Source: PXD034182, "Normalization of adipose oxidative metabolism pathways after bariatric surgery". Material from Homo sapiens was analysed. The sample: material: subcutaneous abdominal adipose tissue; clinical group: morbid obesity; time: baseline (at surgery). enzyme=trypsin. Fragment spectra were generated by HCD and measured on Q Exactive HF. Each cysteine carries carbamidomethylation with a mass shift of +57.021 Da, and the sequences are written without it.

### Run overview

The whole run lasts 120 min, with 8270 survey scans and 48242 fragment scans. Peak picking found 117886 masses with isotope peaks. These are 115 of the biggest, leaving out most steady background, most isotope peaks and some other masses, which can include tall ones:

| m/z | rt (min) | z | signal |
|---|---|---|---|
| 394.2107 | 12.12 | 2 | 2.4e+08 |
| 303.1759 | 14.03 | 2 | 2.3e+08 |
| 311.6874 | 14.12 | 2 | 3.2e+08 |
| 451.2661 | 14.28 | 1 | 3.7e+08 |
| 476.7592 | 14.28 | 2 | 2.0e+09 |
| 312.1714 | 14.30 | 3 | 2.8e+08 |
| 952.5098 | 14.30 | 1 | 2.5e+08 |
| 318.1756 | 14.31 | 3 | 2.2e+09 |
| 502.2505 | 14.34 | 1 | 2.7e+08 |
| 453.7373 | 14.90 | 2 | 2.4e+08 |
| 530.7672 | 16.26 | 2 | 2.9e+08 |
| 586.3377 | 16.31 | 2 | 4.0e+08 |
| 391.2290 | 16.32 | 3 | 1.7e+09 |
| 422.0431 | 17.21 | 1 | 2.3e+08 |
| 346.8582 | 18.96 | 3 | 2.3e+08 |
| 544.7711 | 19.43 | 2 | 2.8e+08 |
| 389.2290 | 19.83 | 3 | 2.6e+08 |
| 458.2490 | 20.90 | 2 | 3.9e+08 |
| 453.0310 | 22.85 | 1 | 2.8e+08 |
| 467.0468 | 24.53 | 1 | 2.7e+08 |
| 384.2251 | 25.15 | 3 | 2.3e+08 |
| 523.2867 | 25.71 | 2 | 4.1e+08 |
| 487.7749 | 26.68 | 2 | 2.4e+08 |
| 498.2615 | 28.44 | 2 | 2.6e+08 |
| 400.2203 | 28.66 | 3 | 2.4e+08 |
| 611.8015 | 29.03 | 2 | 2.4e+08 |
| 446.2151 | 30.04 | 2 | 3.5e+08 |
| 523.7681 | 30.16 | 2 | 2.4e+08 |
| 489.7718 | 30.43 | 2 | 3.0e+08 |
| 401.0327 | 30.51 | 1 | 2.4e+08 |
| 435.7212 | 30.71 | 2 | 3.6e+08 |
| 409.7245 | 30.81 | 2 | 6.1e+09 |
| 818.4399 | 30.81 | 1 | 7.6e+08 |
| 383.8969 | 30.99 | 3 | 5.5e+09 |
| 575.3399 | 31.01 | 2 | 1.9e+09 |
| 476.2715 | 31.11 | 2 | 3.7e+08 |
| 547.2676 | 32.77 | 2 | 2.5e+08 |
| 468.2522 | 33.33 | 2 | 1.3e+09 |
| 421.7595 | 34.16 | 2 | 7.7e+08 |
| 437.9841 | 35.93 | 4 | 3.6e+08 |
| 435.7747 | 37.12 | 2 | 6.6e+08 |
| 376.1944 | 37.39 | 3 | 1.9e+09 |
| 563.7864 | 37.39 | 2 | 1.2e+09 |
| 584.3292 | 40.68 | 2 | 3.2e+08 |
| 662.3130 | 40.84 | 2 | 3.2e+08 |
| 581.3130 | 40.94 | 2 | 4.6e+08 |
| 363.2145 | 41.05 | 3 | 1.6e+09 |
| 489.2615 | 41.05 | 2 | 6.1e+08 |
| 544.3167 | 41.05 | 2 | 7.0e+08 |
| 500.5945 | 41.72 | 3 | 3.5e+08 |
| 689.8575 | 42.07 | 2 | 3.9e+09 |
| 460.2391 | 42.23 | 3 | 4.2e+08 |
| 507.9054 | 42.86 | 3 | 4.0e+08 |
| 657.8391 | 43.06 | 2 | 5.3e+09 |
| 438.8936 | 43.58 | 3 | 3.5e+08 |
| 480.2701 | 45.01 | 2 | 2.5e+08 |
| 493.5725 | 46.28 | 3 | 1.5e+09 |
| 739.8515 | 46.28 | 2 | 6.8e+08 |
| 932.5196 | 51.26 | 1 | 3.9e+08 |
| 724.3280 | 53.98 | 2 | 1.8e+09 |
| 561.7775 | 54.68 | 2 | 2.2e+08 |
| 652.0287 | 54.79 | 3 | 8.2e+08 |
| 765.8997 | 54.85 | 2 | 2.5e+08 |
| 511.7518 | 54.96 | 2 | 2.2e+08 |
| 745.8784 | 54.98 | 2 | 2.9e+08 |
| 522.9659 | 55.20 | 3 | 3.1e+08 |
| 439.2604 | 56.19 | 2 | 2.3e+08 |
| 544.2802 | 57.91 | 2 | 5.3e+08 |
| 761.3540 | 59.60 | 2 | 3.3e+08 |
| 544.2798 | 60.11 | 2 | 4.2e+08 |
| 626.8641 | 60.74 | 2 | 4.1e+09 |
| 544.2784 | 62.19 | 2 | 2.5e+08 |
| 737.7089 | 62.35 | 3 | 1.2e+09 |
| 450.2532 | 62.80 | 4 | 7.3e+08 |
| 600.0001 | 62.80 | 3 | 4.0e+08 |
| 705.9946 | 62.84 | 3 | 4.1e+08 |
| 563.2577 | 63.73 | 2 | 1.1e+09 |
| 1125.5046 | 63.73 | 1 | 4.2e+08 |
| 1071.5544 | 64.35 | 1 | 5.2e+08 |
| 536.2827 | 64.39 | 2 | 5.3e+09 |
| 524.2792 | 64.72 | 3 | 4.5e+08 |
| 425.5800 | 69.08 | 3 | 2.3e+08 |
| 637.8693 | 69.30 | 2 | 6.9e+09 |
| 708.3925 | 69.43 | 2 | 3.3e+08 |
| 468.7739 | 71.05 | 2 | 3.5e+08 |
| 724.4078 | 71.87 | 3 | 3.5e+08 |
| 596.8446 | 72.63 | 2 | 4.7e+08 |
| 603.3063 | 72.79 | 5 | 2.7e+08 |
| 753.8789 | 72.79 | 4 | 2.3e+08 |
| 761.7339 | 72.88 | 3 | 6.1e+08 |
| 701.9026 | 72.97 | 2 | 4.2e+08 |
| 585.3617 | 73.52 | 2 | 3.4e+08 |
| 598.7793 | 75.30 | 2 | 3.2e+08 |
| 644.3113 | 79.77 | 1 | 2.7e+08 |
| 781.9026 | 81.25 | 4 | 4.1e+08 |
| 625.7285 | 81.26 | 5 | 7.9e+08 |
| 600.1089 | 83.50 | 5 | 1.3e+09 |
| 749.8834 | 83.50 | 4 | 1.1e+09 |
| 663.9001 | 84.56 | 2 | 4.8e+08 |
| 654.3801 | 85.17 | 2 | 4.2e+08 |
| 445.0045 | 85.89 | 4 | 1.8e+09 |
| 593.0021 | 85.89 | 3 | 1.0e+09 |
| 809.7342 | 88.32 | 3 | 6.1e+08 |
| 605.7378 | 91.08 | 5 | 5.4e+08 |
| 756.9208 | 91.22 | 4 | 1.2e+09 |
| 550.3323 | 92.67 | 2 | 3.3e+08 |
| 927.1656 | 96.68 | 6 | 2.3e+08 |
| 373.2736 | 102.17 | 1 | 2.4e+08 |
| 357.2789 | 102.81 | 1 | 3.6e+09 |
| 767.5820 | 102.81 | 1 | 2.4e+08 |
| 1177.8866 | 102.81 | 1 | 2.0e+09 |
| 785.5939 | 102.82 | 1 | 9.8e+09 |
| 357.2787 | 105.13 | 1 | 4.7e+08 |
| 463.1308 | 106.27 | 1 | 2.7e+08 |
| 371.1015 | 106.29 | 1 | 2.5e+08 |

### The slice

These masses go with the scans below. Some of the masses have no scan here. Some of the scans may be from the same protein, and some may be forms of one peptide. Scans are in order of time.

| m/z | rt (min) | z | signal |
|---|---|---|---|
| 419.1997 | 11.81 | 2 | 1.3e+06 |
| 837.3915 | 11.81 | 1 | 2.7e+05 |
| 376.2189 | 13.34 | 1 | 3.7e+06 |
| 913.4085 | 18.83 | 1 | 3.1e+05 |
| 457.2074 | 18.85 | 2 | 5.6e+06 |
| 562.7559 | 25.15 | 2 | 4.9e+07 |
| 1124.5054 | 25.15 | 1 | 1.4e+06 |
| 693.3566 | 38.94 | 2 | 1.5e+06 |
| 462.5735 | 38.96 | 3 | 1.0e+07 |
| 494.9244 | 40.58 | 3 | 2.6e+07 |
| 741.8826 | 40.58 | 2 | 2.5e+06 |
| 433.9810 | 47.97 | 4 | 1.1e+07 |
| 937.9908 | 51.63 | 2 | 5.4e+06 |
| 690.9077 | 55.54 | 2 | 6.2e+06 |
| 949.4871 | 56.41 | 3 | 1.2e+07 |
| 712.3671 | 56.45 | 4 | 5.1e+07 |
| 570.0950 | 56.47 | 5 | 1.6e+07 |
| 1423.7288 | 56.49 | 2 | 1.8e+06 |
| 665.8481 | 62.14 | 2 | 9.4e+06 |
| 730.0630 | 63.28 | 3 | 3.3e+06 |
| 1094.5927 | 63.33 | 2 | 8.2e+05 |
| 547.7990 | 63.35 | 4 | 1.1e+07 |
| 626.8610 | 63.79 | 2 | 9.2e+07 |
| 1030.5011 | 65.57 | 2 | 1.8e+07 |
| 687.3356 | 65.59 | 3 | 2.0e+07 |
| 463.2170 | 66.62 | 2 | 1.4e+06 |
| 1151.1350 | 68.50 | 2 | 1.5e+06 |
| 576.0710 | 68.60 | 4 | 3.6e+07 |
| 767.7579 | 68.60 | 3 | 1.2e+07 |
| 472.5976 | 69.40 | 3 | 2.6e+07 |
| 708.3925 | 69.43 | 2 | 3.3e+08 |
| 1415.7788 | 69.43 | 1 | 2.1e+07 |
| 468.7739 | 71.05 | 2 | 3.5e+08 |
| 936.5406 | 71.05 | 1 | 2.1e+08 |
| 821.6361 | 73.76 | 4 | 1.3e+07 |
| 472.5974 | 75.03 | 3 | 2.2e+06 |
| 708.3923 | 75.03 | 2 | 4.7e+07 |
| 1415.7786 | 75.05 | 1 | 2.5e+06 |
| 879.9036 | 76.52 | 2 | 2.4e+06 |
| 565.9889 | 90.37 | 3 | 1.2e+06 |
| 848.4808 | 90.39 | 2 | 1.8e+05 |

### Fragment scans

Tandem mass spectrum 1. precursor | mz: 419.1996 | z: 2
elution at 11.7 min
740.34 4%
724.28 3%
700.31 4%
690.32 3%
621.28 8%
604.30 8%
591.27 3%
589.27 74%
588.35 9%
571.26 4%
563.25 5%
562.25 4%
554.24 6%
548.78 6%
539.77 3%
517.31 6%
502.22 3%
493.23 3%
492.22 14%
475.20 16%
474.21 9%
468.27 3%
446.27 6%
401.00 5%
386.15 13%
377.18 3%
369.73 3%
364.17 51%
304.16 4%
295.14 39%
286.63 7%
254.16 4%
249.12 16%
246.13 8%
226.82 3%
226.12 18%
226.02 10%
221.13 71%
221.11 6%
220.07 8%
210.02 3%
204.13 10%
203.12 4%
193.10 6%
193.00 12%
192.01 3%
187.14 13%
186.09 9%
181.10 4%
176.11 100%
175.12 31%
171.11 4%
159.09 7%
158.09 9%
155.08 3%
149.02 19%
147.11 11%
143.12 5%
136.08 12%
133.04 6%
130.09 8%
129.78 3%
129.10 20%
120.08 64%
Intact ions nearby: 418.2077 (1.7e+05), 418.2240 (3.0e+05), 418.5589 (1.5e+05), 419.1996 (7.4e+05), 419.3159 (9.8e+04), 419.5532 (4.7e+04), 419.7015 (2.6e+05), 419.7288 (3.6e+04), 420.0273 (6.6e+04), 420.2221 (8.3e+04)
Best match: FTPQCGK (99%)
Source protein: All-trans-retinol dehydrogenase [NAD(+)] ADH1B (ADH1B, P00325) (or a close relative)
Explained peaks: {"y1 +K": 147.11, "y2 +G": 204.13, "y3 +C": 364.17, "y4 +Q": 492.22, "y5 +P": 589.27, "y5 2+": 295.14, "y6 +T": 690.32, "b2 +FT": 249.12, "y1-H2O": 129.10, "y1-NH3": 130.09, "y4-H2O": 474.21, "y4-NH3": 475.20, "y5-NH3 2+": 286.63, "a2": 221.13, "internal-PQ": 226.12, "internal-PQC": 386.15, "imm(F)": 120.08, "imm(C(cam))": 133.04}

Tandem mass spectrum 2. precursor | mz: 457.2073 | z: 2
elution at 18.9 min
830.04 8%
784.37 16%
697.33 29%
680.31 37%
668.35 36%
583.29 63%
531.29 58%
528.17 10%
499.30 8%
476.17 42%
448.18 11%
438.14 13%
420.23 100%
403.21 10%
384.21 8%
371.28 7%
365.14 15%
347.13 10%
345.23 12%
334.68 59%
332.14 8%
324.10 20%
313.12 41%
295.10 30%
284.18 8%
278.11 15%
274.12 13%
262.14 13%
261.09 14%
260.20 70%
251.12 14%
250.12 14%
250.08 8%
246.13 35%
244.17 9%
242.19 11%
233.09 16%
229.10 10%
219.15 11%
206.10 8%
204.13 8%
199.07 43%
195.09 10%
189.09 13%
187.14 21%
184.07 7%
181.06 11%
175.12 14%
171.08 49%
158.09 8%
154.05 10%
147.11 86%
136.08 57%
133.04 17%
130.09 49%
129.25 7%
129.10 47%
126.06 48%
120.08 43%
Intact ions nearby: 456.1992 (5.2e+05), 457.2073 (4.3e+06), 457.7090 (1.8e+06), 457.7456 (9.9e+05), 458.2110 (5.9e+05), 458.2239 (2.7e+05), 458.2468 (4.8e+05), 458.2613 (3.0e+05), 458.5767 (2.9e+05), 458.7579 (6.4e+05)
Best match: ESNYCLK (99%)
Source protein: All-trans-retinol dehydrogenase [NAD(+)] ADH1B (ADH1B, P00325) (or a close relative)
Explained peaks: {"y1 +K": 147.11, "y2 +L": 260.20, "y3 +C": 420.23, "y4 +Y": 583.29, "y5 +N": 697.33, "y6 +S": 784.37, "y1-H2O": 129.10, "y1-NH3": 130.09, "y2-H2O": 242.19, "y3-NH3": 403.21, "y5-NH3": 680.31, "b2-H2O": 199.07, "b3-H2O": 313.12, "b4-H2O": 476.17, "a2": 189.09, "internal-CL-CO": 246.13, "internal-NY-CO": 250.12, "internal-CL": 274.12, "internal-NY": 278.11, "internal-YC": 324.10, "internal-SNY-H2O": 347.13, "internal-SNY": 365.14, "internal-NYC": 438.14, "imm(C(cam))": 133.04, "imm(Y)": 136.08}

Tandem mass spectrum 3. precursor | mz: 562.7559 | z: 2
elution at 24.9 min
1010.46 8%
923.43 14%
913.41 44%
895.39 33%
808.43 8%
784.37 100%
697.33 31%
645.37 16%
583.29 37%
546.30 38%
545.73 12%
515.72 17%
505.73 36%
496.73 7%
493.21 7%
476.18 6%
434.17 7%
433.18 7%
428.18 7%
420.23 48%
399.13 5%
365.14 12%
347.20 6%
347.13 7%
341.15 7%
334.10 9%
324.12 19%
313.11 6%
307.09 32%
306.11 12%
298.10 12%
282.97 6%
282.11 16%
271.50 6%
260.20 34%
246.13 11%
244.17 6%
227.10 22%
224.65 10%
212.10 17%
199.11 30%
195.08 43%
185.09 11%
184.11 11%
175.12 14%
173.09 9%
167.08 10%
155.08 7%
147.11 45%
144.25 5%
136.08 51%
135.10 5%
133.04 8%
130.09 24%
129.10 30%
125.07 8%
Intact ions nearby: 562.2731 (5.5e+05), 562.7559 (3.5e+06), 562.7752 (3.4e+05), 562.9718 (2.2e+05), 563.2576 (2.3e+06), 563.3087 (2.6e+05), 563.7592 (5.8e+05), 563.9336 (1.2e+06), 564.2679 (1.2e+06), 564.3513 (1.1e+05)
Against scan 2, the neutral mass is about 211.10 Da heavier. Shared peaks include scan 2's y1, y2, y3, y4, y5 and y6.
Best match: NPESNYCLK (99%)
Source protein: All-trans-retinol dehydrogenase [NAD(+)] ADH1B (ADH1B, P00325) (or a close relative)
Explained peaks: {"y1 +K": 147.11, "y2 +L": 260.20, "y3 +C": 420.23, "y4 +Y": 583.29, "y5 +N": 697.33, "y6 +S": 784.37, "y7 +E": 913.41, "y8 +P": 1010.46, "y8 2+": 505.73, "b2 +NP": 212.10, "b3 +E": 341.15, "b4 +S": 428.18, "y1-H2O": 129.10, "y1-NH3": 130.09, "y7-H2O": 895.39, "y8-H2O 2+": 496.73, "b2-NH3": 195.08, "b3-NH3": 324.12, "a2": 184.11, "internal-PE-CO": 199.11, "internal-PE": 227.10, "internal-SNY-H2O": 347.13, "internal-SNY": 365.14, "imm(C(cam))": 133.04, "imm(Y)": 136.08}

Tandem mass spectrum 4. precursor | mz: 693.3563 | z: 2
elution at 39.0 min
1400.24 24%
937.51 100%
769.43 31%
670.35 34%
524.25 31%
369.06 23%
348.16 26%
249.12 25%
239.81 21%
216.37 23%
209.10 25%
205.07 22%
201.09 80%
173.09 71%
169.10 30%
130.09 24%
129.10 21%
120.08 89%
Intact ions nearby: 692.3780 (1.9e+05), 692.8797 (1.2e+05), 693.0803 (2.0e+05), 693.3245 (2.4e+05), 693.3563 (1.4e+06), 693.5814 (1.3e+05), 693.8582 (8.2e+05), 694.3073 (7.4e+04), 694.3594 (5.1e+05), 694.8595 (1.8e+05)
Best match: AEFTPAVHASLDK (90%)
Source protein: Hemoglobin subunit alpha (HBA1, P69905) (or a close relative)
Explained peaks: {"y6": 670.35, "y7 +V": 769.43, "y9 +PA": 937.51, "b2 +AE": 201.09, "b3 +F": 348.16, "y1-H2O": 129.10, "y1-NH3": 130.09, "a2": 173.09, "internal-PA": 169.10, "internal-HA": 209.10, "internal-FT": 249.12, "imm(F)": 120.08}

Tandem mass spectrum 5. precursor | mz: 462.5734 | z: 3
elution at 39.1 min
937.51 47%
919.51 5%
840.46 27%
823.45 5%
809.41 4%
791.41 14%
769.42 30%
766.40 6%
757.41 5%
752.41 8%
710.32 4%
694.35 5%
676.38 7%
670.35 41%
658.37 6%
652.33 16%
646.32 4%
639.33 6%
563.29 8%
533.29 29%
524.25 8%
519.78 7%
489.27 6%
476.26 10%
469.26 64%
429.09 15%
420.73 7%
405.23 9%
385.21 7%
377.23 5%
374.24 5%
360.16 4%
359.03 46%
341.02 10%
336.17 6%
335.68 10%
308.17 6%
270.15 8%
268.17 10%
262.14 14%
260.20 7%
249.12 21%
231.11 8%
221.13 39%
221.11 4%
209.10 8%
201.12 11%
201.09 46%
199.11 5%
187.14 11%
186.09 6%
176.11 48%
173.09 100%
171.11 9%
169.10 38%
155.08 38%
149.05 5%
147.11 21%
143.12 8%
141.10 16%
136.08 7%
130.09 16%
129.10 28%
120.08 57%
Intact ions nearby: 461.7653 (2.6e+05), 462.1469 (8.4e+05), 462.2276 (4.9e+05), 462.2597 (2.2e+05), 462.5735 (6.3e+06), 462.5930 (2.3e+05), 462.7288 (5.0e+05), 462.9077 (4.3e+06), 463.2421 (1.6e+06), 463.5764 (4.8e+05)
The same neutral mass as scan 4, at another charge and at about the same time. The peaks in common include that scan's b2, y6, y7 and y9.
Best match: AEFTPAVHASLDK (99%)
Source protein: Hemoglobin subunit alpha (HBA1, P69905) (or a close relative)
Explained peaks: {"y1 +K": 147.11, "y2 +D": 262.14, "y5 +ASL": 533.29, "y6 +H": 670.35, "y6 2+": 335.68, "y7 +V": 769.42, "y7 2+": 385.21, "y8 +A": 840.46, "y8 2+": 420.73, "y9 +P": 937.51, "y9 2+": 469.26, "y10 2+ +T": 519.78, "b2 +AE": 201.09, "y1-H2O": 129.10, "y1-NH3": 130.09, "y9-H2O": 919.51, "a2": 173.09, "internal-PA-CO": 141.10, "internal-AV-CO": 143.12, "internal-PA": 169.10, "internal-AV": 171.11, "internal-TP": 199.11, "internal-HA": 209.10, "internal-FT-CO": 221.13, "internal-FT-H2O": 231.11, "internal-FT": 249.12, "internal-PAV": 268.17, "internal-TPA": 270.15, "internal-AVH": 308.17, "internal-PAVH": 405.23, "internal-PAVHA": 476.26, "internal-PAVHAS": 563.29, "imm(F)": 120.08}

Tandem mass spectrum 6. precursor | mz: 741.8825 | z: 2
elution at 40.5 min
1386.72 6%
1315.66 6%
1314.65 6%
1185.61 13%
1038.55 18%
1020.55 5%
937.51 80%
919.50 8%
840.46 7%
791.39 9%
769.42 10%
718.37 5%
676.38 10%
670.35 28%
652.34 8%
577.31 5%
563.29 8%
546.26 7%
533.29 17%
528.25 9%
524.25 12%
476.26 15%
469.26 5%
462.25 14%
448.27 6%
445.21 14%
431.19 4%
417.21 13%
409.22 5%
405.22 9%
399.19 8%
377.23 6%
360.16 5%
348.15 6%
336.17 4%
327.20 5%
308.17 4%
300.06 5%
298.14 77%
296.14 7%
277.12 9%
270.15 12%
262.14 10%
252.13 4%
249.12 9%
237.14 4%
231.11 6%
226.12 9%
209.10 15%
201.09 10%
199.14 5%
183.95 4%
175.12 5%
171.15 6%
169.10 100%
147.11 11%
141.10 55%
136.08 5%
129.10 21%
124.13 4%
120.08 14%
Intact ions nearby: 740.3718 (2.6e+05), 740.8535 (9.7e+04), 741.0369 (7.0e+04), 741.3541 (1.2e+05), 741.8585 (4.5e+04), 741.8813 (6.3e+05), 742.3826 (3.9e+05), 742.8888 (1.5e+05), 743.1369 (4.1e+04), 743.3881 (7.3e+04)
Against scan 5, this peptide measures about 97.05 Da heavier. The peaks in common include scan 5's y1, y2, y5, y6, y7, y8, y9 and y9 2+. Moved by the same mass: that scan's b2 to 298.14 (b3 here).
Best match: PAEFTPAVHASLDK (99%)
Source protein: Hemoglobin subunit alpha (HBA1, P69905) (or a close relative)
Explained peaks: {"y1 +K": 147.11, "y2 +D": 262.14, "y4 +SL": 462.25, "y5 +A": 533.29, "y6 +H": 670.35, "y7 +V": 769.42, "y8 +A": 840.46, "y9 +P": 937.51, "y9 2+": 469.26, "y10 +T": 1038.55, "b2 +PA": 169.10, "b3 +E": 298.14, "b4 +F": 445.21, "b5 +T": 546.26, "y1-H2O": 129.10, "y6-H2O": 652.34, "y9-H2O": 919.50, "y10-H2O": 1020.55, "b5-H2O": 528.25, "a2": 141.10, "a3": 270.15, "a4": 417.21, "internal-AE": 201.09, "internal-HA": 209.10, "internal-FT-H2O": 231.11, "internal-VH": 237.14, "internal-FT": 249.12, "internal-EF": 277.12, "internal-HAS": 296.14, "internal-AVH": 308.17, "internal-AEF": 348.15, "internal-PAVH": 405.22, "internal-HASL": 409.22, "internal-PAVHA": 476.26, "internal-PAVHAS": 563.29, "imm(F)": 120.08}

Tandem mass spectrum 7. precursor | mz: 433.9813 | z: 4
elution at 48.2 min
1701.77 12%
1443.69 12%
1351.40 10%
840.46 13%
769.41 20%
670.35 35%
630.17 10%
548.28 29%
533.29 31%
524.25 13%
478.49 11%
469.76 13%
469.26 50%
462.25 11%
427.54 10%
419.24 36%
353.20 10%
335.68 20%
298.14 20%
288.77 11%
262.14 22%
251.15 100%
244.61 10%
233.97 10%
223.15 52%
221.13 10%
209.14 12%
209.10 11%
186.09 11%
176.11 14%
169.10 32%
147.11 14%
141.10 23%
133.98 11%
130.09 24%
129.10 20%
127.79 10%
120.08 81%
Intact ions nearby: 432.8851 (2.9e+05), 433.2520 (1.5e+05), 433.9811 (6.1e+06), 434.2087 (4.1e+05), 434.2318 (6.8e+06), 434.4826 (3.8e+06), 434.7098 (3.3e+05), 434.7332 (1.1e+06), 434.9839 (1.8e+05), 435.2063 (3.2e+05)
Compared with scan 6, the neutral mass is about 250.15 Da heavier. The peaks in common include scan 6's y1, y2, y4, y5, y6, y7, y8 and y9 2+. Shifted by that mass: that scan's b2 to 419.24 (b4 here), b3 to 548.28 (b5 here).
Best match: HLPAEFTPAVHASLDK (99%)
Source protein: Hemoglobin subunit alpha (HBA1, P69905) (or a close relative)
Explained peaks: {"y1 +K": 147.11, "y2 +D": 262.14, "y4 +SL": 462.25, "y5 +A": 533.29, "y6 +H": 670.35, "y6 2+": 335.68, "y7 +V": 769.41, "y8 +A": 840.46, "y9 2+ +P": 469.26, "b2 +HL": 251.15, "b4 +PA": 419.24, "b5 +E": 548.28, "y1-H2O": 129.10, "y1-NH3": 130.09, "a2": 223.15, "internal-PA-CO": 141.10, "internal-PA": 169.10, "internal-HA": 209.10, "internal-PAE": 298.14, "imm(F)": 120.08}

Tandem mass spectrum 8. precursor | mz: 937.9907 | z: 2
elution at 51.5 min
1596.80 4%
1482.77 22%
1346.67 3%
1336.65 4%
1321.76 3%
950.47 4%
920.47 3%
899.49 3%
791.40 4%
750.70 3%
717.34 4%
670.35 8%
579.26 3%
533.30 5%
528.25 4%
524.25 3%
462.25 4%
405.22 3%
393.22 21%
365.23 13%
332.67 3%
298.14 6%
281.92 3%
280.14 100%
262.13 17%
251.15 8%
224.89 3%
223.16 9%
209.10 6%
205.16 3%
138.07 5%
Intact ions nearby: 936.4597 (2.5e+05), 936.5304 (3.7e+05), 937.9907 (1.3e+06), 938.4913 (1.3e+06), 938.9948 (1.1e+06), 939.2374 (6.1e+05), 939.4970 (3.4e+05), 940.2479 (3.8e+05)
Compared with scan 7, this peptide measures about 142.07 Da heavier. Shared peaks include that scan's y4, y5 and y6. Shifted by that mass: that scan's b2 to 393.22 (b4 here).
Best match: AAHLPAEFTPAVHASLDK (90%)
Source protein: Hemoglobin subunit alpha (HBA1, P69905) (or a close relative)
Explained peaks: {"y4": 462.25, "y5 +A": 533.30, "y6 +H": 670.35, "y14": 1482.77, "b3 +AAH": 280.14, "b4 +L": 393.22, "b3-H2O": 262.13, "b9-H2O": 920.47, "a4": 365.23, "internal-AH": 209.10, "internal-HL-CO": 223.16, "internal-HL": 251.15, "internal-PAE": 298.14, "internal-PAVH": 405.22}

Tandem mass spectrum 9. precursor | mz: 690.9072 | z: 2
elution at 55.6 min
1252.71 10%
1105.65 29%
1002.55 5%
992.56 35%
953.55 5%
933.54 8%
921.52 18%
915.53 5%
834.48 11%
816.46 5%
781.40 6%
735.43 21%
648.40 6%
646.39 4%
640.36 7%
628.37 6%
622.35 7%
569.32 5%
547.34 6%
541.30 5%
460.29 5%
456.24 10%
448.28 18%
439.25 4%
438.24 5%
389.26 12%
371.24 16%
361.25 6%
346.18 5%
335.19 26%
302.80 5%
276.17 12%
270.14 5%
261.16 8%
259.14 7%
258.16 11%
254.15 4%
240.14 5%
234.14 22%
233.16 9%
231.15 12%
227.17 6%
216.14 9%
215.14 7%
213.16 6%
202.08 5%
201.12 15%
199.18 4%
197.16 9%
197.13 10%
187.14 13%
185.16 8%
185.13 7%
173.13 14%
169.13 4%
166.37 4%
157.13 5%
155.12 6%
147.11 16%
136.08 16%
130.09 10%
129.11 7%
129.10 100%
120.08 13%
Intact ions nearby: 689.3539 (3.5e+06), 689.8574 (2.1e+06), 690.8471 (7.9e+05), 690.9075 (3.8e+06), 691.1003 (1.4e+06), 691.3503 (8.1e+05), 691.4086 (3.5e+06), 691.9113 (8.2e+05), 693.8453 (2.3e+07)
Best match: KFLASVSTVLTSK (99%)
Source protein: Hemoglobin subunit alpha (HBA1, P69905) (or a close relative)
Explained peaks: {"y1 +K": 147.11, "y2 +S": 234.14, "y3 +T": 335.19, "y4 +L": 448.28, "y5 +V": 547.34, "y6 +T": 648.40, "y7 +S": 735.43, "y9 +SV": 921.52, "y10 +A": 992.56, "y11 +L": 1105.65, "y12 +F": 1252.71, "b2 +KF": 276.17, "b3 +L": 389.26, "b4 +A": 460.29, "b6 +SV": 646.39, "b8 +ST": 834.48, "b9 +V": 933.54, "y1-H2O": 129.10, "y1-NH3": 130.09, "y2-H2O": 216.14, "b2-H2O": 258.16, "b2-NH3": 259.14, "b3-H2O": 371.24, "b6-H2O": 628.37, "b8-H2O": 816.46, "b9-H2O": 915.53, "a3": 361.25, "internal-LA-CO": 157.13, "internal-TV-CO": 173.13, "internal-LA": 185.13, "internal-VL-CO": 185.16, "internal-LT-CO": 187.14, "internal-LT-H2O": 197.13, "internal-TV": 201.12, "internal-VL": 213.16, "internal-LT": 215.14, "internal-FL-CO": 233.16, "internal-FL": 261.16, "imm(F)": 120.08}

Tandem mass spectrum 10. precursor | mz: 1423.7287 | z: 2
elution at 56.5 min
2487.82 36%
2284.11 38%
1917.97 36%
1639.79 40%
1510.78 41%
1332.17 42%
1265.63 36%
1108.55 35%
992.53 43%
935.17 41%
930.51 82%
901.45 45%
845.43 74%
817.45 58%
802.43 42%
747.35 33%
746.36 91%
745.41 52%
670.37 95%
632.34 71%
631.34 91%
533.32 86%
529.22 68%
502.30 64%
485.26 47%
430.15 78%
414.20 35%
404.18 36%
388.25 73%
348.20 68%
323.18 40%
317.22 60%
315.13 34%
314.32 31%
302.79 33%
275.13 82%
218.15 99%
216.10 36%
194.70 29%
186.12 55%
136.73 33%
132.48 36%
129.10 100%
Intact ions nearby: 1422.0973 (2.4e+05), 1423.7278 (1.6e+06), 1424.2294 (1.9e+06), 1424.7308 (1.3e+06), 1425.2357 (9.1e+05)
Best match: GKPIHHFLGTSTFSQYTVVDENAVAK (99%)
Source protein: All-trans-retinol dehydrogenase [NAD(+)] ADH1B (ADH1B, P00325)
Explained peaks: {"y2 +AK": 218.15, "y3 +V": 317.22, "y4 +A": 388.25, "y5 +N": 502.30, "y6 +E": 631.34, "y7 +D": 746.36, "y8 +V": 845.43, "b2 +GK": 186.12, "b5 +PIH": 533.32, "b6 +H": 670.37, "b7 +F": 817.45, "b14": 1510.78, "b16 2+ +QY": 901.45, "b20 2+": 1108.55, "b23 2+ +ENA": 1265.63, "y1-H2O": 129.10, "y5-NH3": 485.26, "b18-H2O 2+": 992.53, "internal-SQ": 216.10, "internal-HH": 275.13, "internal-ENA": 315.13, "internal-PIH": 348.20, "internal-ENAV": 414.20, "internal-DENA": 430.15, "internal-PIHHFL": 745.41}

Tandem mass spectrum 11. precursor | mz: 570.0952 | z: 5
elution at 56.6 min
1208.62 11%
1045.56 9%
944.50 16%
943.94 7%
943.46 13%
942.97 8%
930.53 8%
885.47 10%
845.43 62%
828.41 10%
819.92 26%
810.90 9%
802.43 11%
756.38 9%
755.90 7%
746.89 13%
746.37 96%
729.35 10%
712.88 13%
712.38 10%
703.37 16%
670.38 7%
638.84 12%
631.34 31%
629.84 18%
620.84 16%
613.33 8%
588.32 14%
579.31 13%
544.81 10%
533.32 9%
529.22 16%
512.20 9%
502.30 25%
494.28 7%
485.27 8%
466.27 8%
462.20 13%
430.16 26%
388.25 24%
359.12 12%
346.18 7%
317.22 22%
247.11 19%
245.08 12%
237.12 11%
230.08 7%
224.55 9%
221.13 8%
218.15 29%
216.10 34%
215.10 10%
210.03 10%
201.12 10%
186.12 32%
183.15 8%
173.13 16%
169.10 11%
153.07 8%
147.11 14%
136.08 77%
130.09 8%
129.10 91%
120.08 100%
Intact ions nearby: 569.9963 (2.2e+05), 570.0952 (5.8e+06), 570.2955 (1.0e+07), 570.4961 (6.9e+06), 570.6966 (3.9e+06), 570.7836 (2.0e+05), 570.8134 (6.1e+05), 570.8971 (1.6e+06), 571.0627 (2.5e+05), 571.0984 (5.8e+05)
The same neutral mass as scan 10, at another charge and at about the same time. Shared peaks include scan 10's b6, y2, y3, y4, y5, y6, y7 and y8.
Best match: GKPIHHFLGTSTFSQYTVVDENAVAK (99%)
Source protein: All-trans-retinol dehydrogenase [NAD(+)] ADH1B (ADH1B, P00325)
Explained peaks: {"y1 +K": 147.11, "y2 +A": 218.15, "y3 +V": 317.22, "y4 +A": 388.25, "y5 +N": 502.30, "y6 +E": 631.34, "y7 +D": 746.37, "y8 +V": 845.43, "y9 +V": 944.50, "y10 +T": 1045.56, "y11 +Y": 1208.62, "b2 +GK": 186.12, "b5 +PIH": 533.32, "b6 +H": 670.38, "b8 +FL": 930.53, "b9 2+ +G": 494.28, "b10 2+ +T": 544.81, "b11 2+ +S": 588.32, "b12 2+ +T": 638.84, "b13 2+ +F": 712.38, "b14 2+ +S": 755.90, "b15 2+ +Q": 819.92, "y1-H2O": 129.10, "y1-NH3": 130.09, "y2-NH3": 201.12, "y5-NH3": 485.27, "y6-H2O": 613.33, "y7-NH3": 729.35, "y8-NH3": 828.41, "b2-NH3": 169.10, "b11-H2O 2+": 579.31, "b12-H2O 2+": 629.84, "b13-H2O 2+": 703.37, "b14-H2O 2+": 746.89, "b15-H2O 2+": 810.90, "b17-H2O 2+": 942.97, "b17-NH3 2+": 943.46, "internal-VD": 215.10, "internal-SQ": 216.10, "internal-DE": 245.08, "internal-DENA": 430.16, "imm(F)": 120.08, "imm(Y)": 136.08, "b13 2+ M+1": 712.88}

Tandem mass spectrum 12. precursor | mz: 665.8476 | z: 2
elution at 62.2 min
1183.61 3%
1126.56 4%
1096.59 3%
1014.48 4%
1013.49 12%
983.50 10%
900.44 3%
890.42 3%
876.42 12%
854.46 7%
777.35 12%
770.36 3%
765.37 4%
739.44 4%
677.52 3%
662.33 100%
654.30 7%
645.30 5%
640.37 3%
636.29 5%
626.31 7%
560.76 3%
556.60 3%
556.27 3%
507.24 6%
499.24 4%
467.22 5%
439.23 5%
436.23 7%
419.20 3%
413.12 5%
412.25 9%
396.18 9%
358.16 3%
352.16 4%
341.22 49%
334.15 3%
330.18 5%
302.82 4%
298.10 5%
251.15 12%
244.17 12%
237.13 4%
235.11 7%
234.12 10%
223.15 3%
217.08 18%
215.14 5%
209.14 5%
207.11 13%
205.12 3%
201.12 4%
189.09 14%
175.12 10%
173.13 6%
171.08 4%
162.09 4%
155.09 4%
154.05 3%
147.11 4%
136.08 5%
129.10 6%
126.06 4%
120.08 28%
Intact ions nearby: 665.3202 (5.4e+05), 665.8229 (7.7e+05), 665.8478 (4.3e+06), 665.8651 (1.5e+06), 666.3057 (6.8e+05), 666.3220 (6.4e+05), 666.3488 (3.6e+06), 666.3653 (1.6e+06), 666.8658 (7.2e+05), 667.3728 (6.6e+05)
Best match: FSIEDVEVAPPK (99%)
Source protein: All-trans-retinol dehydrogenase [NAD(+)] ADH1B (ADH1B, P00325)
Explained peaks: {"y1 +K": 147.11, "y2 +P": 244.17, "y3 +P": 341.22, "y4 +A": 412.25, "y6 +EV": 640.37, "y7 +V": 739.44, "y8 +D": 854.46, "y9 +E": 983.50, "y10 +I": 1096.59, "y11 +S": 1183.61, "b2 +FS": 235.11, "y1-H2O": 129.10, "b3-H2O": 330.18, "a2": 207.11, "internal-IED": 358.16, "imm(F)": 120.08}

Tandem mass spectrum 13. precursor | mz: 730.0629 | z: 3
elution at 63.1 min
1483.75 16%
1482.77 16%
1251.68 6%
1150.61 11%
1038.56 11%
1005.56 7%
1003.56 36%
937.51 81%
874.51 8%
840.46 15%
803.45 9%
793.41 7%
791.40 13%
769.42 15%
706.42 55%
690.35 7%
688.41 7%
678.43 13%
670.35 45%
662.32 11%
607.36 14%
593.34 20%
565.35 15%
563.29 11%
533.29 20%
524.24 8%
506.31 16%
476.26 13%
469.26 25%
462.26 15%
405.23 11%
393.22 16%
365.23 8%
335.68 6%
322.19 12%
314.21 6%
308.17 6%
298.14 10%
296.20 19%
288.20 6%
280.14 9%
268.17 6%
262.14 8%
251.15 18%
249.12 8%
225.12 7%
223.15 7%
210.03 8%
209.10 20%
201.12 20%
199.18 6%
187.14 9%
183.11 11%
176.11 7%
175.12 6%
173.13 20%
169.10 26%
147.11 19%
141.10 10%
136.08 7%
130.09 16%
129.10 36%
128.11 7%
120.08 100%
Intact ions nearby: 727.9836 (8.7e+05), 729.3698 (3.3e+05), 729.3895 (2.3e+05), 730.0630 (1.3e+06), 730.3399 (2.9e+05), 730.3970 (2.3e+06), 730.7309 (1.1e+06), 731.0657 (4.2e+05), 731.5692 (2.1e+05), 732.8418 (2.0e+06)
Compared with scan 8, the neutral mass is about 313.20 Da heavier. The peaks in common include scan 8's y4, y5, y6 and y14. Shifted by that mass: that scan's b3 to 593.34 (b6 here), b4 to 706.42 (b7 here).
Best match: VTLAAHLPAEFTPAVHASLDK (99%)
Source protein: Hemoglobin subunit alpha (HBA1, P69905) (or a close relative)
Explained peaks: {"y1 +K": 147.11, "y2 +D": 262.14, "y4 +SL": 462.26, "y5 +A": 533.29, "y6 +H": 670.35, "y6 2+": 335.68, "y7 +V": 769.42, "y8 +A": 840.46, "y9 +P": 937.51, "y9 2+": 469.26, "y10 +T": 1038.56, "y14": 1482.77, "b2 +VT": 201.12, "b3 +L": 314.21, "b6 +AAH": 593.34, "b7 +L": 706.42, "b9 +PA": 874.51, "b10 +E": 1003.56, "b11 +F": 1150.61, "b12 +T": 1251.68, "y1-H2O": 129.10, "y1-NH3": 130.09, "b2-H2O": 183.11, "b3-H2O": 296.20, "b7-H2O": 688.41, "a2": 173.13, "a6": 565.35, "a7": 678.43, "internal-PA-CO": 141.10, "internal-PA": 169.10, "internal-AH": 209.10, "internal-HL-CO": 223.15, "internal-FT": 249.12, "internal-HL": 251.15, "internal-PAV": 268.17, "internal-AAH": 280.14, "internal-PAE": 298.14, "internal-AVH": 308.17, "internal-AHL": 322.19, "internal-LAAH": 393.22, "internal-PAVH": 405.23, "internal-PAVHA": 476.26, "internal-PAVHAS": 563.29, "imm(F)": 120.08}

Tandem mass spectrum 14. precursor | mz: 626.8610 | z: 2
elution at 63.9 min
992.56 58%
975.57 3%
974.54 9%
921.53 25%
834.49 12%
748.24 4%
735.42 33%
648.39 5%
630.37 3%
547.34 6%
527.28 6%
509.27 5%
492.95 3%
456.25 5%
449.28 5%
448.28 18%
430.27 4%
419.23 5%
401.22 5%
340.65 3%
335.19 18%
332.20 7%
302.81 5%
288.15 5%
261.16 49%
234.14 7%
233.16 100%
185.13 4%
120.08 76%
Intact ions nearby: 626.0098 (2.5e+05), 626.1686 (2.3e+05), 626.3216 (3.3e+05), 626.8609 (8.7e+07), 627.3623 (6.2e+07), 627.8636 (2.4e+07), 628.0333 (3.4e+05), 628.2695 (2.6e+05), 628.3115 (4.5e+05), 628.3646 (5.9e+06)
Compared with scan 9, this peptide measures about 128.09 Da lighter. Recurring here: scan 9's y2, y3, y4, y5, y6, y7, y9 and y10. Moved by the same mass: that scan's b3 to 261.16 (b2 here), b4 to 332.20 (b3 here).
Best match: FLASVSTVLTSK (99%)
Source protein: Hemoglobin subunit alpha (HBA1, P69905) (or a close relative)
Explained peaks: {"y2 +SK": 234.14, "y3 +T": 335.19, "y4 +L": 448.28, "y5 +V": 547.34, "y6 +T": 648.39, "y7 +S": 735.42, "y8 +V": 834.49, "y9 +S": 921.53, "y10 +A": 992.56, "b2 +FL": 261.16, "b3 +A": 332.20, "b4 +S": 419.23, "y4-H2O": 430.27, "y10-H2O": 974.54, "b4-H2O": 401.22, "a2": 233.16, "internal-LA": 185.13, "internal-VST": 288.15, "imm(F)": 120.08}

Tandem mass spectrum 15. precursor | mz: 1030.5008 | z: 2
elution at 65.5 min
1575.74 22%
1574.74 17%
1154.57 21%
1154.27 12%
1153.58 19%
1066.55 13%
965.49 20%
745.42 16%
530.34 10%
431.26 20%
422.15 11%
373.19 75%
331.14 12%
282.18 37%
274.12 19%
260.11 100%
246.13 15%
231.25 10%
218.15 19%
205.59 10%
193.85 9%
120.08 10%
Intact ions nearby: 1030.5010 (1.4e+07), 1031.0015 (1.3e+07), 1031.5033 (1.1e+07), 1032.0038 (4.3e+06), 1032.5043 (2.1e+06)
Best match: VCLIGCGFSTGYGSAVNVAK (99%)
Source protein: All-trans-retinol dehydrogenase [NAD(+)] ADH1B (ADH1B, P00325) (or a close relative)
Explained peaks: {"y2 +AK": 218.15, "y4 +NV": 431.26, "y5 +V": 530.34, "y8 +GSA": 745.42, "y10 +GY": 965.49, "y11 +T": 1066.55, "y12 +S": 1153.58, "y16": 1574.74, "b2 +VC": 260.11, "b3 +L": 373.19, "internal-GCGF": 422.15, "imm(F)": 120.08, "y16 M+1": 1575.74}

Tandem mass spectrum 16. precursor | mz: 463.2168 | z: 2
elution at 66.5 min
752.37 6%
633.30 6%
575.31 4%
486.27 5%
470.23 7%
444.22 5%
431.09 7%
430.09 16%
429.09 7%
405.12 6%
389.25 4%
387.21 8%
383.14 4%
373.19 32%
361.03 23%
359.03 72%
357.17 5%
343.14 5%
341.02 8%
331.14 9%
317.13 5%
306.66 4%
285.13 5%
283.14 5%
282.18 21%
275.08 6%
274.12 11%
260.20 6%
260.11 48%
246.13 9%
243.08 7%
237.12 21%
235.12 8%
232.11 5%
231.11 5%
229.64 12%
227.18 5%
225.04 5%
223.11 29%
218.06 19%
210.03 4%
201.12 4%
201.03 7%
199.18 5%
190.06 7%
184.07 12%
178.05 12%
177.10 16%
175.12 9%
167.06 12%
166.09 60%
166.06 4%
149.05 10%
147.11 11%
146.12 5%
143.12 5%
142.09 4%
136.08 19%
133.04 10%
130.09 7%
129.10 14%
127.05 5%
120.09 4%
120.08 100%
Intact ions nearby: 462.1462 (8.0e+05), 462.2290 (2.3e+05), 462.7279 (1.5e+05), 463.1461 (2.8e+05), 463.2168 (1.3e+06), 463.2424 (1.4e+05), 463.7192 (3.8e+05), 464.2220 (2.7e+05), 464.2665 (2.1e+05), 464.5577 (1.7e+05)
Best match: VCLIGCGF (90%); alternatively VCLLGCGF (5%)
Source protein: All-trans-retinol dehydrogenase [NAD(+)] ADH1B (ADH1B, P00325) (or a close relative)
Explained peaks for the leading candidate: {"y1 +F": 166.09, "y2 +G": 223.11, "y3 +C": 383.14, "b2 +VC": 260.11, "b3 +L": 373.19, "b4 +I": 486.27, "a2": 232.11, "internal-GCG": 275.08, "internal-IGC": 331.14, "internal-CLI": 387.21, "internal-CLIG": 444.22, "imm(F)": 120.08, "imm(C(cam))": 133.04}

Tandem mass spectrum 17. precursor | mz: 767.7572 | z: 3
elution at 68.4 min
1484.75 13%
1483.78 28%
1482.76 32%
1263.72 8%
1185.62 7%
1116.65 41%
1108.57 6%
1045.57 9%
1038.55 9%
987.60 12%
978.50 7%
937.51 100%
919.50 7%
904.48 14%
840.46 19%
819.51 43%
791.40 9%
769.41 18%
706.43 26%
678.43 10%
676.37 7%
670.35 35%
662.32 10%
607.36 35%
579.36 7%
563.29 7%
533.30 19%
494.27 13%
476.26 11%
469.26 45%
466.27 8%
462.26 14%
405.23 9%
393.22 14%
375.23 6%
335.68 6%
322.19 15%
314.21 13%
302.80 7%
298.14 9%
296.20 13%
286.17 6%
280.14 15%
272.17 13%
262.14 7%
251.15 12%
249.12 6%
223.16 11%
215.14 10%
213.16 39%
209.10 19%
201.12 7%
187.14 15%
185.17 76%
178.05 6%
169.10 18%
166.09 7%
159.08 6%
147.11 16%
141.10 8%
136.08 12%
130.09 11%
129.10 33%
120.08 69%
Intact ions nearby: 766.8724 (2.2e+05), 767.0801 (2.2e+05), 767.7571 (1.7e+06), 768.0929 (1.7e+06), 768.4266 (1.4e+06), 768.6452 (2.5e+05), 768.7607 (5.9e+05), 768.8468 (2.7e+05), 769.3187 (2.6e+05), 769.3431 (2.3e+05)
Against scan 13, this peptide measures about 113.08 Da heavier. Recurring here: scan 13's y6, y6 2+, y7, y8, y9, y9 2+, y10 and y14. Moved by the same mass: that scan's b2 to 314.21 (b3 here), b6 to 706.43 (b7 here), b7 to 819.51 (b8 here), b9 to 987.60 (b10 here), b10 to 1116.65 (b11 here).
Best match: LVTLAAHLPAEFTPAVHASLDK (99%)
Source protein: Hemoglobin subunit alpha (HBA1, P69905) (or a close relative)
Explained peaks: {"y1 +K": 147.11, "y2 +D": 262.14, "y3 +L": 375.23, "y4 +S": 462.26, "y5 +A": 533.30, "y6 +H": 670.35, "y6 2+": 335.68, "y7 +V": 769.41, "y8 +A": 840.46, "y9 +P": 937.51, "y9 2+": 469.26, "y10 +T": 1038.55, "y11 +F": 1185.62, "y14 +PAE": 1482.76, "b2 +LV": 213.16, "b3 +T": 314.21, "b7": 706.43, "b8 +L": 819.51, "b10 +PA": 987.60, "b11 +E": 1116.65, "b12 +F": 1263.72, "y1-H2O": 129.10, "y1-NH3": 130.09, "y9-H2O": 919.50, "b3-H2O": 296.20, "a2": 185.17, "a7": 678.43, "internal-PA-CO": 141.10, "internal-AS": 159.08, "internal-PA": 169.10, "internal-TL-CO": 187.14, "internal-VT": 201.12, "internal-AH": 209.10, "internal-TL": 215.14, "internal-HL-CO": 223.16, "internal-FT": 249.12, "internal-HL": 251.15, "internal-AAH": 280.14, "internal-TLA": 286.17, "internal-PAE": 298.14, "internal-AHL": 322.19, "internal-LAAH": 393.22, "internal-PAVH": 405.23, "internal-PAVHA": 476.26, "internal-PAVHAS": 563.29, "imm(F)": 120.08}

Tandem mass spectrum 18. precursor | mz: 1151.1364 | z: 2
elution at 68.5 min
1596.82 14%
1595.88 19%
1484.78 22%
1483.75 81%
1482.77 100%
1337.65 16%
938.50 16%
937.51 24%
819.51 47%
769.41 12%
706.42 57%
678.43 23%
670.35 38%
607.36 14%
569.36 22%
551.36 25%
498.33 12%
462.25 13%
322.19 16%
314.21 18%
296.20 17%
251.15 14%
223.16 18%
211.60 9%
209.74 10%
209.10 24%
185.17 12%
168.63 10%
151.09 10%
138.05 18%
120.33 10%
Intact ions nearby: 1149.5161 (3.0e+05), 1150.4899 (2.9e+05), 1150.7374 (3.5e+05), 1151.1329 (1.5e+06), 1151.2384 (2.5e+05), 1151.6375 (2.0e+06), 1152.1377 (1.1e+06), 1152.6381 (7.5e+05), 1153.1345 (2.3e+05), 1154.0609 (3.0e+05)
Same neutral mass as scan 17, in a different charge state and at about the same time. Shared peaks include scan 17's b3, b7, b8, y4, y6, y7, y9 and y14.
Best match: LVTLAAHLPAEFTPAVHASLDK (90%)
Source protein: Hemoglobin subunit alpha (HBA1, P69905) (or a close relative)
Explained peaks: {"y4": 462.25, "y6 +HA": 670.35, "y7 +V": 769.41, "y9 +PA": 937.51, "y14": 1482.77, "b3 +LVT": 314.21, "b5 +LA": 498.33, "b6 +A": 569.36, "b7 +H": 706.42, "b8 +L": 819.51, "b3-H2O": 296.20, "b6-H2O": 551.36, "a2": 185.17, "a7": 678.43, "internal-AH": 209.10, "internal-HL-CO": 223.16, "internal-HL": 251.15, "internal-AHL": 322.19}

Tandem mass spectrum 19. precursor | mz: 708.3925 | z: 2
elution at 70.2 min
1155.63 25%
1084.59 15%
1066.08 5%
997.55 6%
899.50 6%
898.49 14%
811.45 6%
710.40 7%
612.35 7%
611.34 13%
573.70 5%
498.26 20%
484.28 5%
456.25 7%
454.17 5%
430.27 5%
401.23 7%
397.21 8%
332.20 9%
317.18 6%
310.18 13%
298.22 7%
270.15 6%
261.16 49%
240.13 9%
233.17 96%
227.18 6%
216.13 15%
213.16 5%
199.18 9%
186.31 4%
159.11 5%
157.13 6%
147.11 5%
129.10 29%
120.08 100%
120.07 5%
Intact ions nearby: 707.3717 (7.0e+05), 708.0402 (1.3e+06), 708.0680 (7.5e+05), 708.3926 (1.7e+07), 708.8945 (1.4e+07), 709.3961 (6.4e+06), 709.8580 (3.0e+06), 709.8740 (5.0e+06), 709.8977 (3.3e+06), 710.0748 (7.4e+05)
Against scan 14, this peptide measures about 163.06 Da heavier. Shared peaks include that scan's b2 and b3. Shifted by that mass: that scan's y2 to 397.21 (y3 here), y3 to 498.26 (y4 here), y4 to 611.34 (y5 here), y5 to 710.40 (y6 here), y6 to 811.45 (y7 here).
Best match: FLASVSTVLTSKY (99%)
Source protein: Hemoglobin subunit alpha (HBA1, P69905) (or a close relative)
Explained peaks: {"y2 +KY": 310.18, "y3 +S": 397.21, "y4 +T": 498.26, "y5 +L": 611.34, "y6 +V": 710.40, "y7 +T": 811.45, "y8 +S": 898.49, "y9 +V": 997.55, "y10 +S": 1084.59, "y11 +A": 1155.63, "b2 +FL": 261.16, "b3 +A": 332.20, "a2": 233.17, "internal-VL": 213.16, "internal-SK": 216.13, "internal-TSK": 317.18, "internal-LTSK": 430.27, "imm(F)": 120.08}

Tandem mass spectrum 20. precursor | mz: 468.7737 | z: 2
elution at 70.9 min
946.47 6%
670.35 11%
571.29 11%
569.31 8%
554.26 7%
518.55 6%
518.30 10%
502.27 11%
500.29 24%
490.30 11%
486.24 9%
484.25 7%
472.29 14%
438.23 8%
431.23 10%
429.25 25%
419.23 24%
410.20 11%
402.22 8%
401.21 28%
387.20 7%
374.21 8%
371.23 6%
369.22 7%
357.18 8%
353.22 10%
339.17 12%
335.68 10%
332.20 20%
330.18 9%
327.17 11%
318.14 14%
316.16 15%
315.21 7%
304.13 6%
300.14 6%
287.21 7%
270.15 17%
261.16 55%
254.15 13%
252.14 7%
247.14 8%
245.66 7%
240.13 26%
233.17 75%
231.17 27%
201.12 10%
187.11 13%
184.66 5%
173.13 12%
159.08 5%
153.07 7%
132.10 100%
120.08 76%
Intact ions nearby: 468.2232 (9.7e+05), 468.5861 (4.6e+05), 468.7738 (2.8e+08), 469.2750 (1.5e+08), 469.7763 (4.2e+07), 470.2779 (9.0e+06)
Compared with scan 14, the neutral mass is about 316.17 Da lighter. The peaks in common include that scan's b2, b3 and b4. Moved by the same mass: scan 14's y4 to 132.10 (y1 here), y5 to 231.17 (y2 here).
Best match: FLASVSTVL (99%)
Source protein: Hemoglobin subunit alpha (HBA1, P69905) (or a close relative)
Explained peaks: {"y1 +L": 132.10, "y2 +V": 231.17, "b2 +FL": 261.16, "b3 +A": 332.20, "b4 +S": 419.23, "b5 +V": 518.30, "b4-H2O": 401.21, "b5-H2O": 500.29, "a2": 233.17, "a5": 490.30, "internal-AS": 159.08, "internal-TV-CO": 173.13, "internal-SV": 187.11, "internal-TV": 201.12, "imm(F)": 120.08}

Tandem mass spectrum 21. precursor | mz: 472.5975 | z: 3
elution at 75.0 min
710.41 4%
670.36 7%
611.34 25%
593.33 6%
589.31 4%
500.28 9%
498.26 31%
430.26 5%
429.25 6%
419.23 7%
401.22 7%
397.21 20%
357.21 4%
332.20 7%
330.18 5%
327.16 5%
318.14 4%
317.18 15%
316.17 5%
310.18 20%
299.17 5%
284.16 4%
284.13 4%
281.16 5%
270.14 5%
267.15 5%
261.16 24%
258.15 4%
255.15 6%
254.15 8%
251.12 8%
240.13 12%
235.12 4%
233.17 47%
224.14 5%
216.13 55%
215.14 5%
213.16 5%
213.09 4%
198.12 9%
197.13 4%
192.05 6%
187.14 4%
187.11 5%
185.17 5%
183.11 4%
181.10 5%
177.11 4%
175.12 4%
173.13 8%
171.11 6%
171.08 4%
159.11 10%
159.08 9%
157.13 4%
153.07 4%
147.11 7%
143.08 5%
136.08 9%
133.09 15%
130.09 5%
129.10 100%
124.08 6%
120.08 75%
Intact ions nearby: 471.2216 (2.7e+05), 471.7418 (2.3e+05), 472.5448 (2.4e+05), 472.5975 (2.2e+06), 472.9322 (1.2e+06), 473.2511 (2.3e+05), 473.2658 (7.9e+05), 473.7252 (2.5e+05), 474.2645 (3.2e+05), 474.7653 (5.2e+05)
Same neutral mass as scan 19, in a different charge state, but 5 min later. Recurring here: that scan's b2, b3, y2, y3, y4, y5 and y6.
Best match: FLASVSTVLTSKY (99%)
Source protein: Hemoglobin subunit alpha (HBA1, P69905) (or a close relative)
Explained peaks: {"y2 +KY": 310.18, "y3 +S": 397.21, "y4 +T": 498.26, "y5 +L": 611.34, "y6 +V": 710.41, "b2 +FL": 261.16, "b3 +A": 332.20, "b4 +S": 419.23, "y5-H2O": 593.33, "b4-H2O": 401.22, "b5-H2O": 500.28, "a2": 233.17, "internal-AS": 159.08, "internal-SV-CO": 159.11, "internal-VL-CO": 185.17, "internal-SV": 187.11, "internal-LT-CO": 187.14, "internal-LT-H2O": 197.13, "internal-SK-H2O": 198.12, "internal-VL": 213.16, "internal-LT": 215.14, "internal-SK": 216.13, "internal-ASV-H2O": 240.13, "internal-ASV": 258.15, "internal-TSK-H2O": 299.17, "internal-TSK": 317.18, "internal-LTSK": 430.26, "imm(F)": 120.08, "imm(Y)": 136.08}

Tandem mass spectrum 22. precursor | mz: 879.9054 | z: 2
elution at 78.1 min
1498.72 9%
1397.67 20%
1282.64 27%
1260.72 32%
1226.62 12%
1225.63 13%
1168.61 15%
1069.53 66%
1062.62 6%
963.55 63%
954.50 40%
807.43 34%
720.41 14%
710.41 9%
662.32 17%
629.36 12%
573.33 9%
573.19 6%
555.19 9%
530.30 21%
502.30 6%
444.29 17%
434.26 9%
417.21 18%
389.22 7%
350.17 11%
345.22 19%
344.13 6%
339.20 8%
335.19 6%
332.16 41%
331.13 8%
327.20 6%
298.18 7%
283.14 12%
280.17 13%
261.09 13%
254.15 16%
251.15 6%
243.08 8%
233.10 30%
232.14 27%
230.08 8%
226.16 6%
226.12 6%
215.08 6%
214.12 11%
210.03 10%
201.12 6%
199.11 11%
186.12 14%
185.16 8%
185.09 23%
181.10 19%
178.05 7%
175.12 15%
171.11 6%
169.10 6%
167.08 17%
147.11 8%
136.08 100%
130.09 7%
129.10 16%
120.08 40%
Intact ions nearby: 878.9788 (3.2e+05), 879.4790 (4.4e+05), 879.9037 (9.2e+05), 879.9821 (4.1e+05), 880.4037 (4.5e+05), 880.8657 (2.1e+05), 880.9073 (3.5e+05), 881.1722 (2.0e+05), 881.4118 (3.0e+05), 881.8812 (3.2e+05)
Best match: EMTDGGVDFSFEVIGR (99%)
Source protein: All-trans-retinol dehydrogenase [NAD(+)] ADH1B (ADH1B, P00325) (or a close relative)
Explained peaks: {"y1 +R": 175.12, "y2 +G": 232.14, "y3 +I": 345.22, "y4 +V": 444.29, "y5 +E": 573.33, "y6 +F": 720.41, "y7 +S": 807.43, "y8 +F": 954.50, "y9 +D": 1069.53, "y10 +V": 1168.61, "y11 +G": 1225.63, "y12 +G": 1282.64, "y13 +D": 1397.67, "y14 +T": 1498.72, "b2 +EM": 261.09, "b2-H2O": 243.08, "b3-H2O": 344.13, "b6-H2O": 573.19, "a2": 233.10, "internal-GGV": 214.12, "internal-DGG": 230.08, "internal-TDGG": 331.13, "imm(F)": 120.08}

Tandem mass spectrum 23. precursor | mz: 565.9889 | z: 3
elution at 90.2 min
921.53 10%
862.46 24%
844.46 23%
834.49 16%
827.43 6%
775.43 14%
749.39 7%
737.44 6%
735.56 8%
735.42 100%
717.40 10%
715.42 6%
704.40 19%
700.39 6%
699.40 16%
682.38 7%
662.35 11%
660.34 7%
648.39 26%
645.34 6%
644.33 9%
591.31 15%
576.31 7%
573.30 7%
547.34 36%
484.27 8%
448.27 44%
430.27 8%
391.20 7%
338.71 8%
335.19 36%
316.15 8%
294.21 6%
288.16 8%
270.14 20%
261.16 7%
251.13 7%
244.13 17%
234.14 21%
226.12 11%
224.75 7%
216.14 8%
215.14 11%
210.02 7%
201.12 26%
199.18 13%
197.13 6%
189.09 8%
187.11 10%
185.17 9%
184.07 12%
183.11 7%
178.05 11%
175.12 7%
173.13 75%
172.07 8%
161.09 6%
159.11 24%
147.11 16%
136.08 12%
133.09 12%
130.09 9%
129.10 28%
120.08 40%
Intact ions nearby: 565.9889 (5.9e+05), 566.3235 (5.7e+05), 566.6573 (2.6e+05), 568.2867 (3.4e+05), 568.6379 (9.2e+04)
Against scan 9, the neutral mass is about 315.15 Da heavier. Recurring here: scan 9's y1, y2, y3, y4, y5, y6, y7 and y9. Shifted by that mass: scan 9's b2 to 591.31 (b5 here), b3 to 704.40 (b6 here), b4 to 775.43 (b7 here).
Best match: SLDKFLASVSTVLTSK (99%)
Source protein: Hemoglobin subunit alpha (HBA1, P69905) (or a close relative)
Explained peaks: {"y1 +K": 147.11, "y2 +S": 234.14, "y3 +T": 335.19, "y4 +L": 448.27, "y5 +V": 547.34, "y6 +T": 648.39, "y7 +S": 735.42, "y8 +V": 834.49, "y9 +S": 921.53, "b2 +SL": 201.12, "b3 +D": 316.15, "b5 +KF": 591.31, "b6 +L": 704.40, "b7 +A": 775.43, "b8 +S": 862.46, "y1-H2O": 129.10, "y1-NH3": 130.09, "y2-H2O": 216.14, "y4-H2O": 430.27, "b2-H2O": 183.11, "b5-H2O": 573.30, "b8-H2O": 844.46, "a2": 173.13, "a3": 288.16, "internal-SV-CO": 159.11, "internal-ST-CO": 161.09, "internal-SV": 187.11, "internal-ST": 189.09, "internal-LT-H2O": 197.13, "internal-LT": 215.14, "internal-DK": 244.13, "internal-FL": 261.16, "internal-DKF": 391.20, "imm(F)": 120.08}

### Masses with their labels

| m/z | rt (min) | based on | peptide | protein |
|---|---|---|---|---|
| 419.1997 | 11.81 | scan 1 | FTPQCGK | ADH1B (or a close relative) |
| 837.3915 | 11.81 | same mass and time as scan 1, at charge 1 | FTPQCGK | ADH1B (or a close relative) |
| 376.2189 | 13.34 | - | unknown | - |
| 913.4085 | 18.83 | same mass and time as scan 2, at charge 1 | ESNYCLK | ADH1B (or a close relative) |
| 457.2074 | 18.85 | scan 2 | ESNYCLK | ADH1B (or a close relative) |
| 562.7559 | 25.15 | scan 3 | NPESNYCLK | ADH1B (or a close relative) |
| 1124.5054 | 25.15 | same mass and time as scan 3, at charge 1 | NPESNYCLK | ADH1B (or a close relative) |
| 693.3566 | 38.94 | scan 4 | AEFTPAVHASLDK | HBA1 (or a close relative) |
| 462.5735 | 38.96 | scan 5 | AEFTPAVHASLDK | HBA1 (or a close relative) |
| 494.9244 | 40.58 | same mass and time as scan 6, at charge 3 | PAEFTPAVHASLDK | HBA1 (or a close relative) |
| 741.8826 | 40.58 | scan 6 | PAEFTPAVHASLDK | HBA1 (or a close relative) |
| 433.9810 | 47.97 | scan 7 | HLPAEFTPAVHASLDK | HBA1 (or a close relative) |
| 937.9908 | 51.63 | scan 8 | AAHLPAEFTPAVHASLDK | HBA1 (or a close relative) |
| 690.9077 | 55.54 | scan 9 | KFLASVSTVLTSK | HBA1 (or a close relative) |
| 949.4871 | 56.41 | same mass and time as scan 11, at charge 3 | GKPIHHFLGTSTFSQYTVVDENAVAK | ADH1B |
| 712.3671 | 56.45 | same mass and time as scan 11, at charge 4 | GKPIHHFLGTSTFSQYTVVDENAVAK | ADH1B |
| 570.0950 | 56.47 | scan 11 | GKPIHHFLGTSTFSQYTVVDENAVAK | ADH1B |
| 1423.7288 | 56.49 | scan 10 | GKPIHHFLGTSTFSQYTVVDENAVAK | ADH1B |
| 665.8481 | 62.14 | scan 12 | FSIEDVEVAPPK | ADH1B |
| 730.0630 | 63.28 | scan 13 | VTLAAHLPAEFTPAVHASLDK | HBA1 (or a close relative) |
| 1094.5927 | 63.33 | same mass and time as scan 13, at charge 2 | VTLAAHLPAEFTPAVHASLDK | HBA1 (or a close relative) |
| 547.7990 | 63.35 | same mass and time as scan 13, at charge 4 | VTLAAHLPAEFTPAVHASLDK | HBA1 (or a close relative) |
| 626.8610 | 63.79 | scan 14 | FLASVSTVLTSK | HBA1 (or a close relative) |
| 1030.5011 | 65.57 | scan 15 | VCLIGCGFSTGYGSAVNVAK | ADH1B (or a close relative) |
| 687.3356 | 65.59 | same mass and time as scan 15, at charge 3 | VCLIGCGFSTGYGSAVNVAK | ADH1B (or a close relative) |
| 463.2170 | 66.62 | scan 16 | VCLIGCGF | ADH1B (or a close relative) |
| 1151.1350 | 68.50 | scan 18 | LVTLAAHLPAEFTPAVHASLDK | HBA1 (or a close relative) |
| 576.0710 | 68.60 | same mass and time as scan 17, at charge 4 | LVTLAAHLPAEFTPAVHASLDK | HBA1 (or a close relative) |
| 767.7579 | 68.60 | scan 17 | LVTLAAHLPAEFTPAVHASLDK | HBA1 (or a close relative) |
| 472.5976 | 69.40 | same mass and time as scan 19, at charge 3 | FLASVSTVLTSKY | HBA1 (or a close relative) |
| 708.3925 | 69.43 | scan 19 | FLASVSTVLTSKY | HBA1 (or a close relative) |
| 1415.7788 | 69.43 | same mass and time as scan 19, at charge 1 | FLASVSTVLTSKY | HBA1 (or a close relative) |
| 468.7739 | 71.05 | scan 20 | FLASVSTVL | HBA1 (or a close relative) |
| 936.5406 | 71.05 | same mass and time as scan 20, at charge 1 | FLASVSTVL | HBA1 (or a close relative) |
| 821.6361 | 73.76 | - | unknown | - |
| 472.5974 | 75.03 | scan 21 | FLASVSTVLTSKY | HBA1 (or a close relative) |
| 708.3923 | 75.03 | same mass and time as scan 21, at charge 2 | FLASVSTVLTSKY | HBA1 (or a close relative) |
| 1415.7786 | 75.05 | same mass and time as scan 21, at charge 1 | FLASVSTVLTSKY | HBA1 (or a close relative) |
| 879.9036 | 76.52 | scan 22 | EMTDGGVDFSFEVIGR | ADH1B (or a close relative) |
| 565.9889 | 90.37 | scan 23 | SLDKFLASVSTVLTSK | HBA1 (or a close relative) |
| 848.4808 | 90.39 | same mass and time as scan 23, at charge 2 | SLDKFLASVSTVLTSK | HBA1 (or a close relative) |

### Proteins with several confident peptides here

- Scans 1, 2, 3, 10, 11, 12, 15, 16 and 22: 8 peptides of All-trans-retinol dehydrogenase [NAD(+)] ADH1B (ADH1B, P00325). These scans cover residues 22-33, 94-100, 106-114, 135-160, 170-189 and 257-272 of its 375 residues. 6 of the peptides could also come from a close relative.
- Scans 4, 5, 6, 7, 8, 9, 13, 14, 17, 18, 19, 20, 21 and 23: 11 peptides of Hemoglobin subunit alpha (HBA1, P69905). These scans cover residues 107-141 of its 142 residues.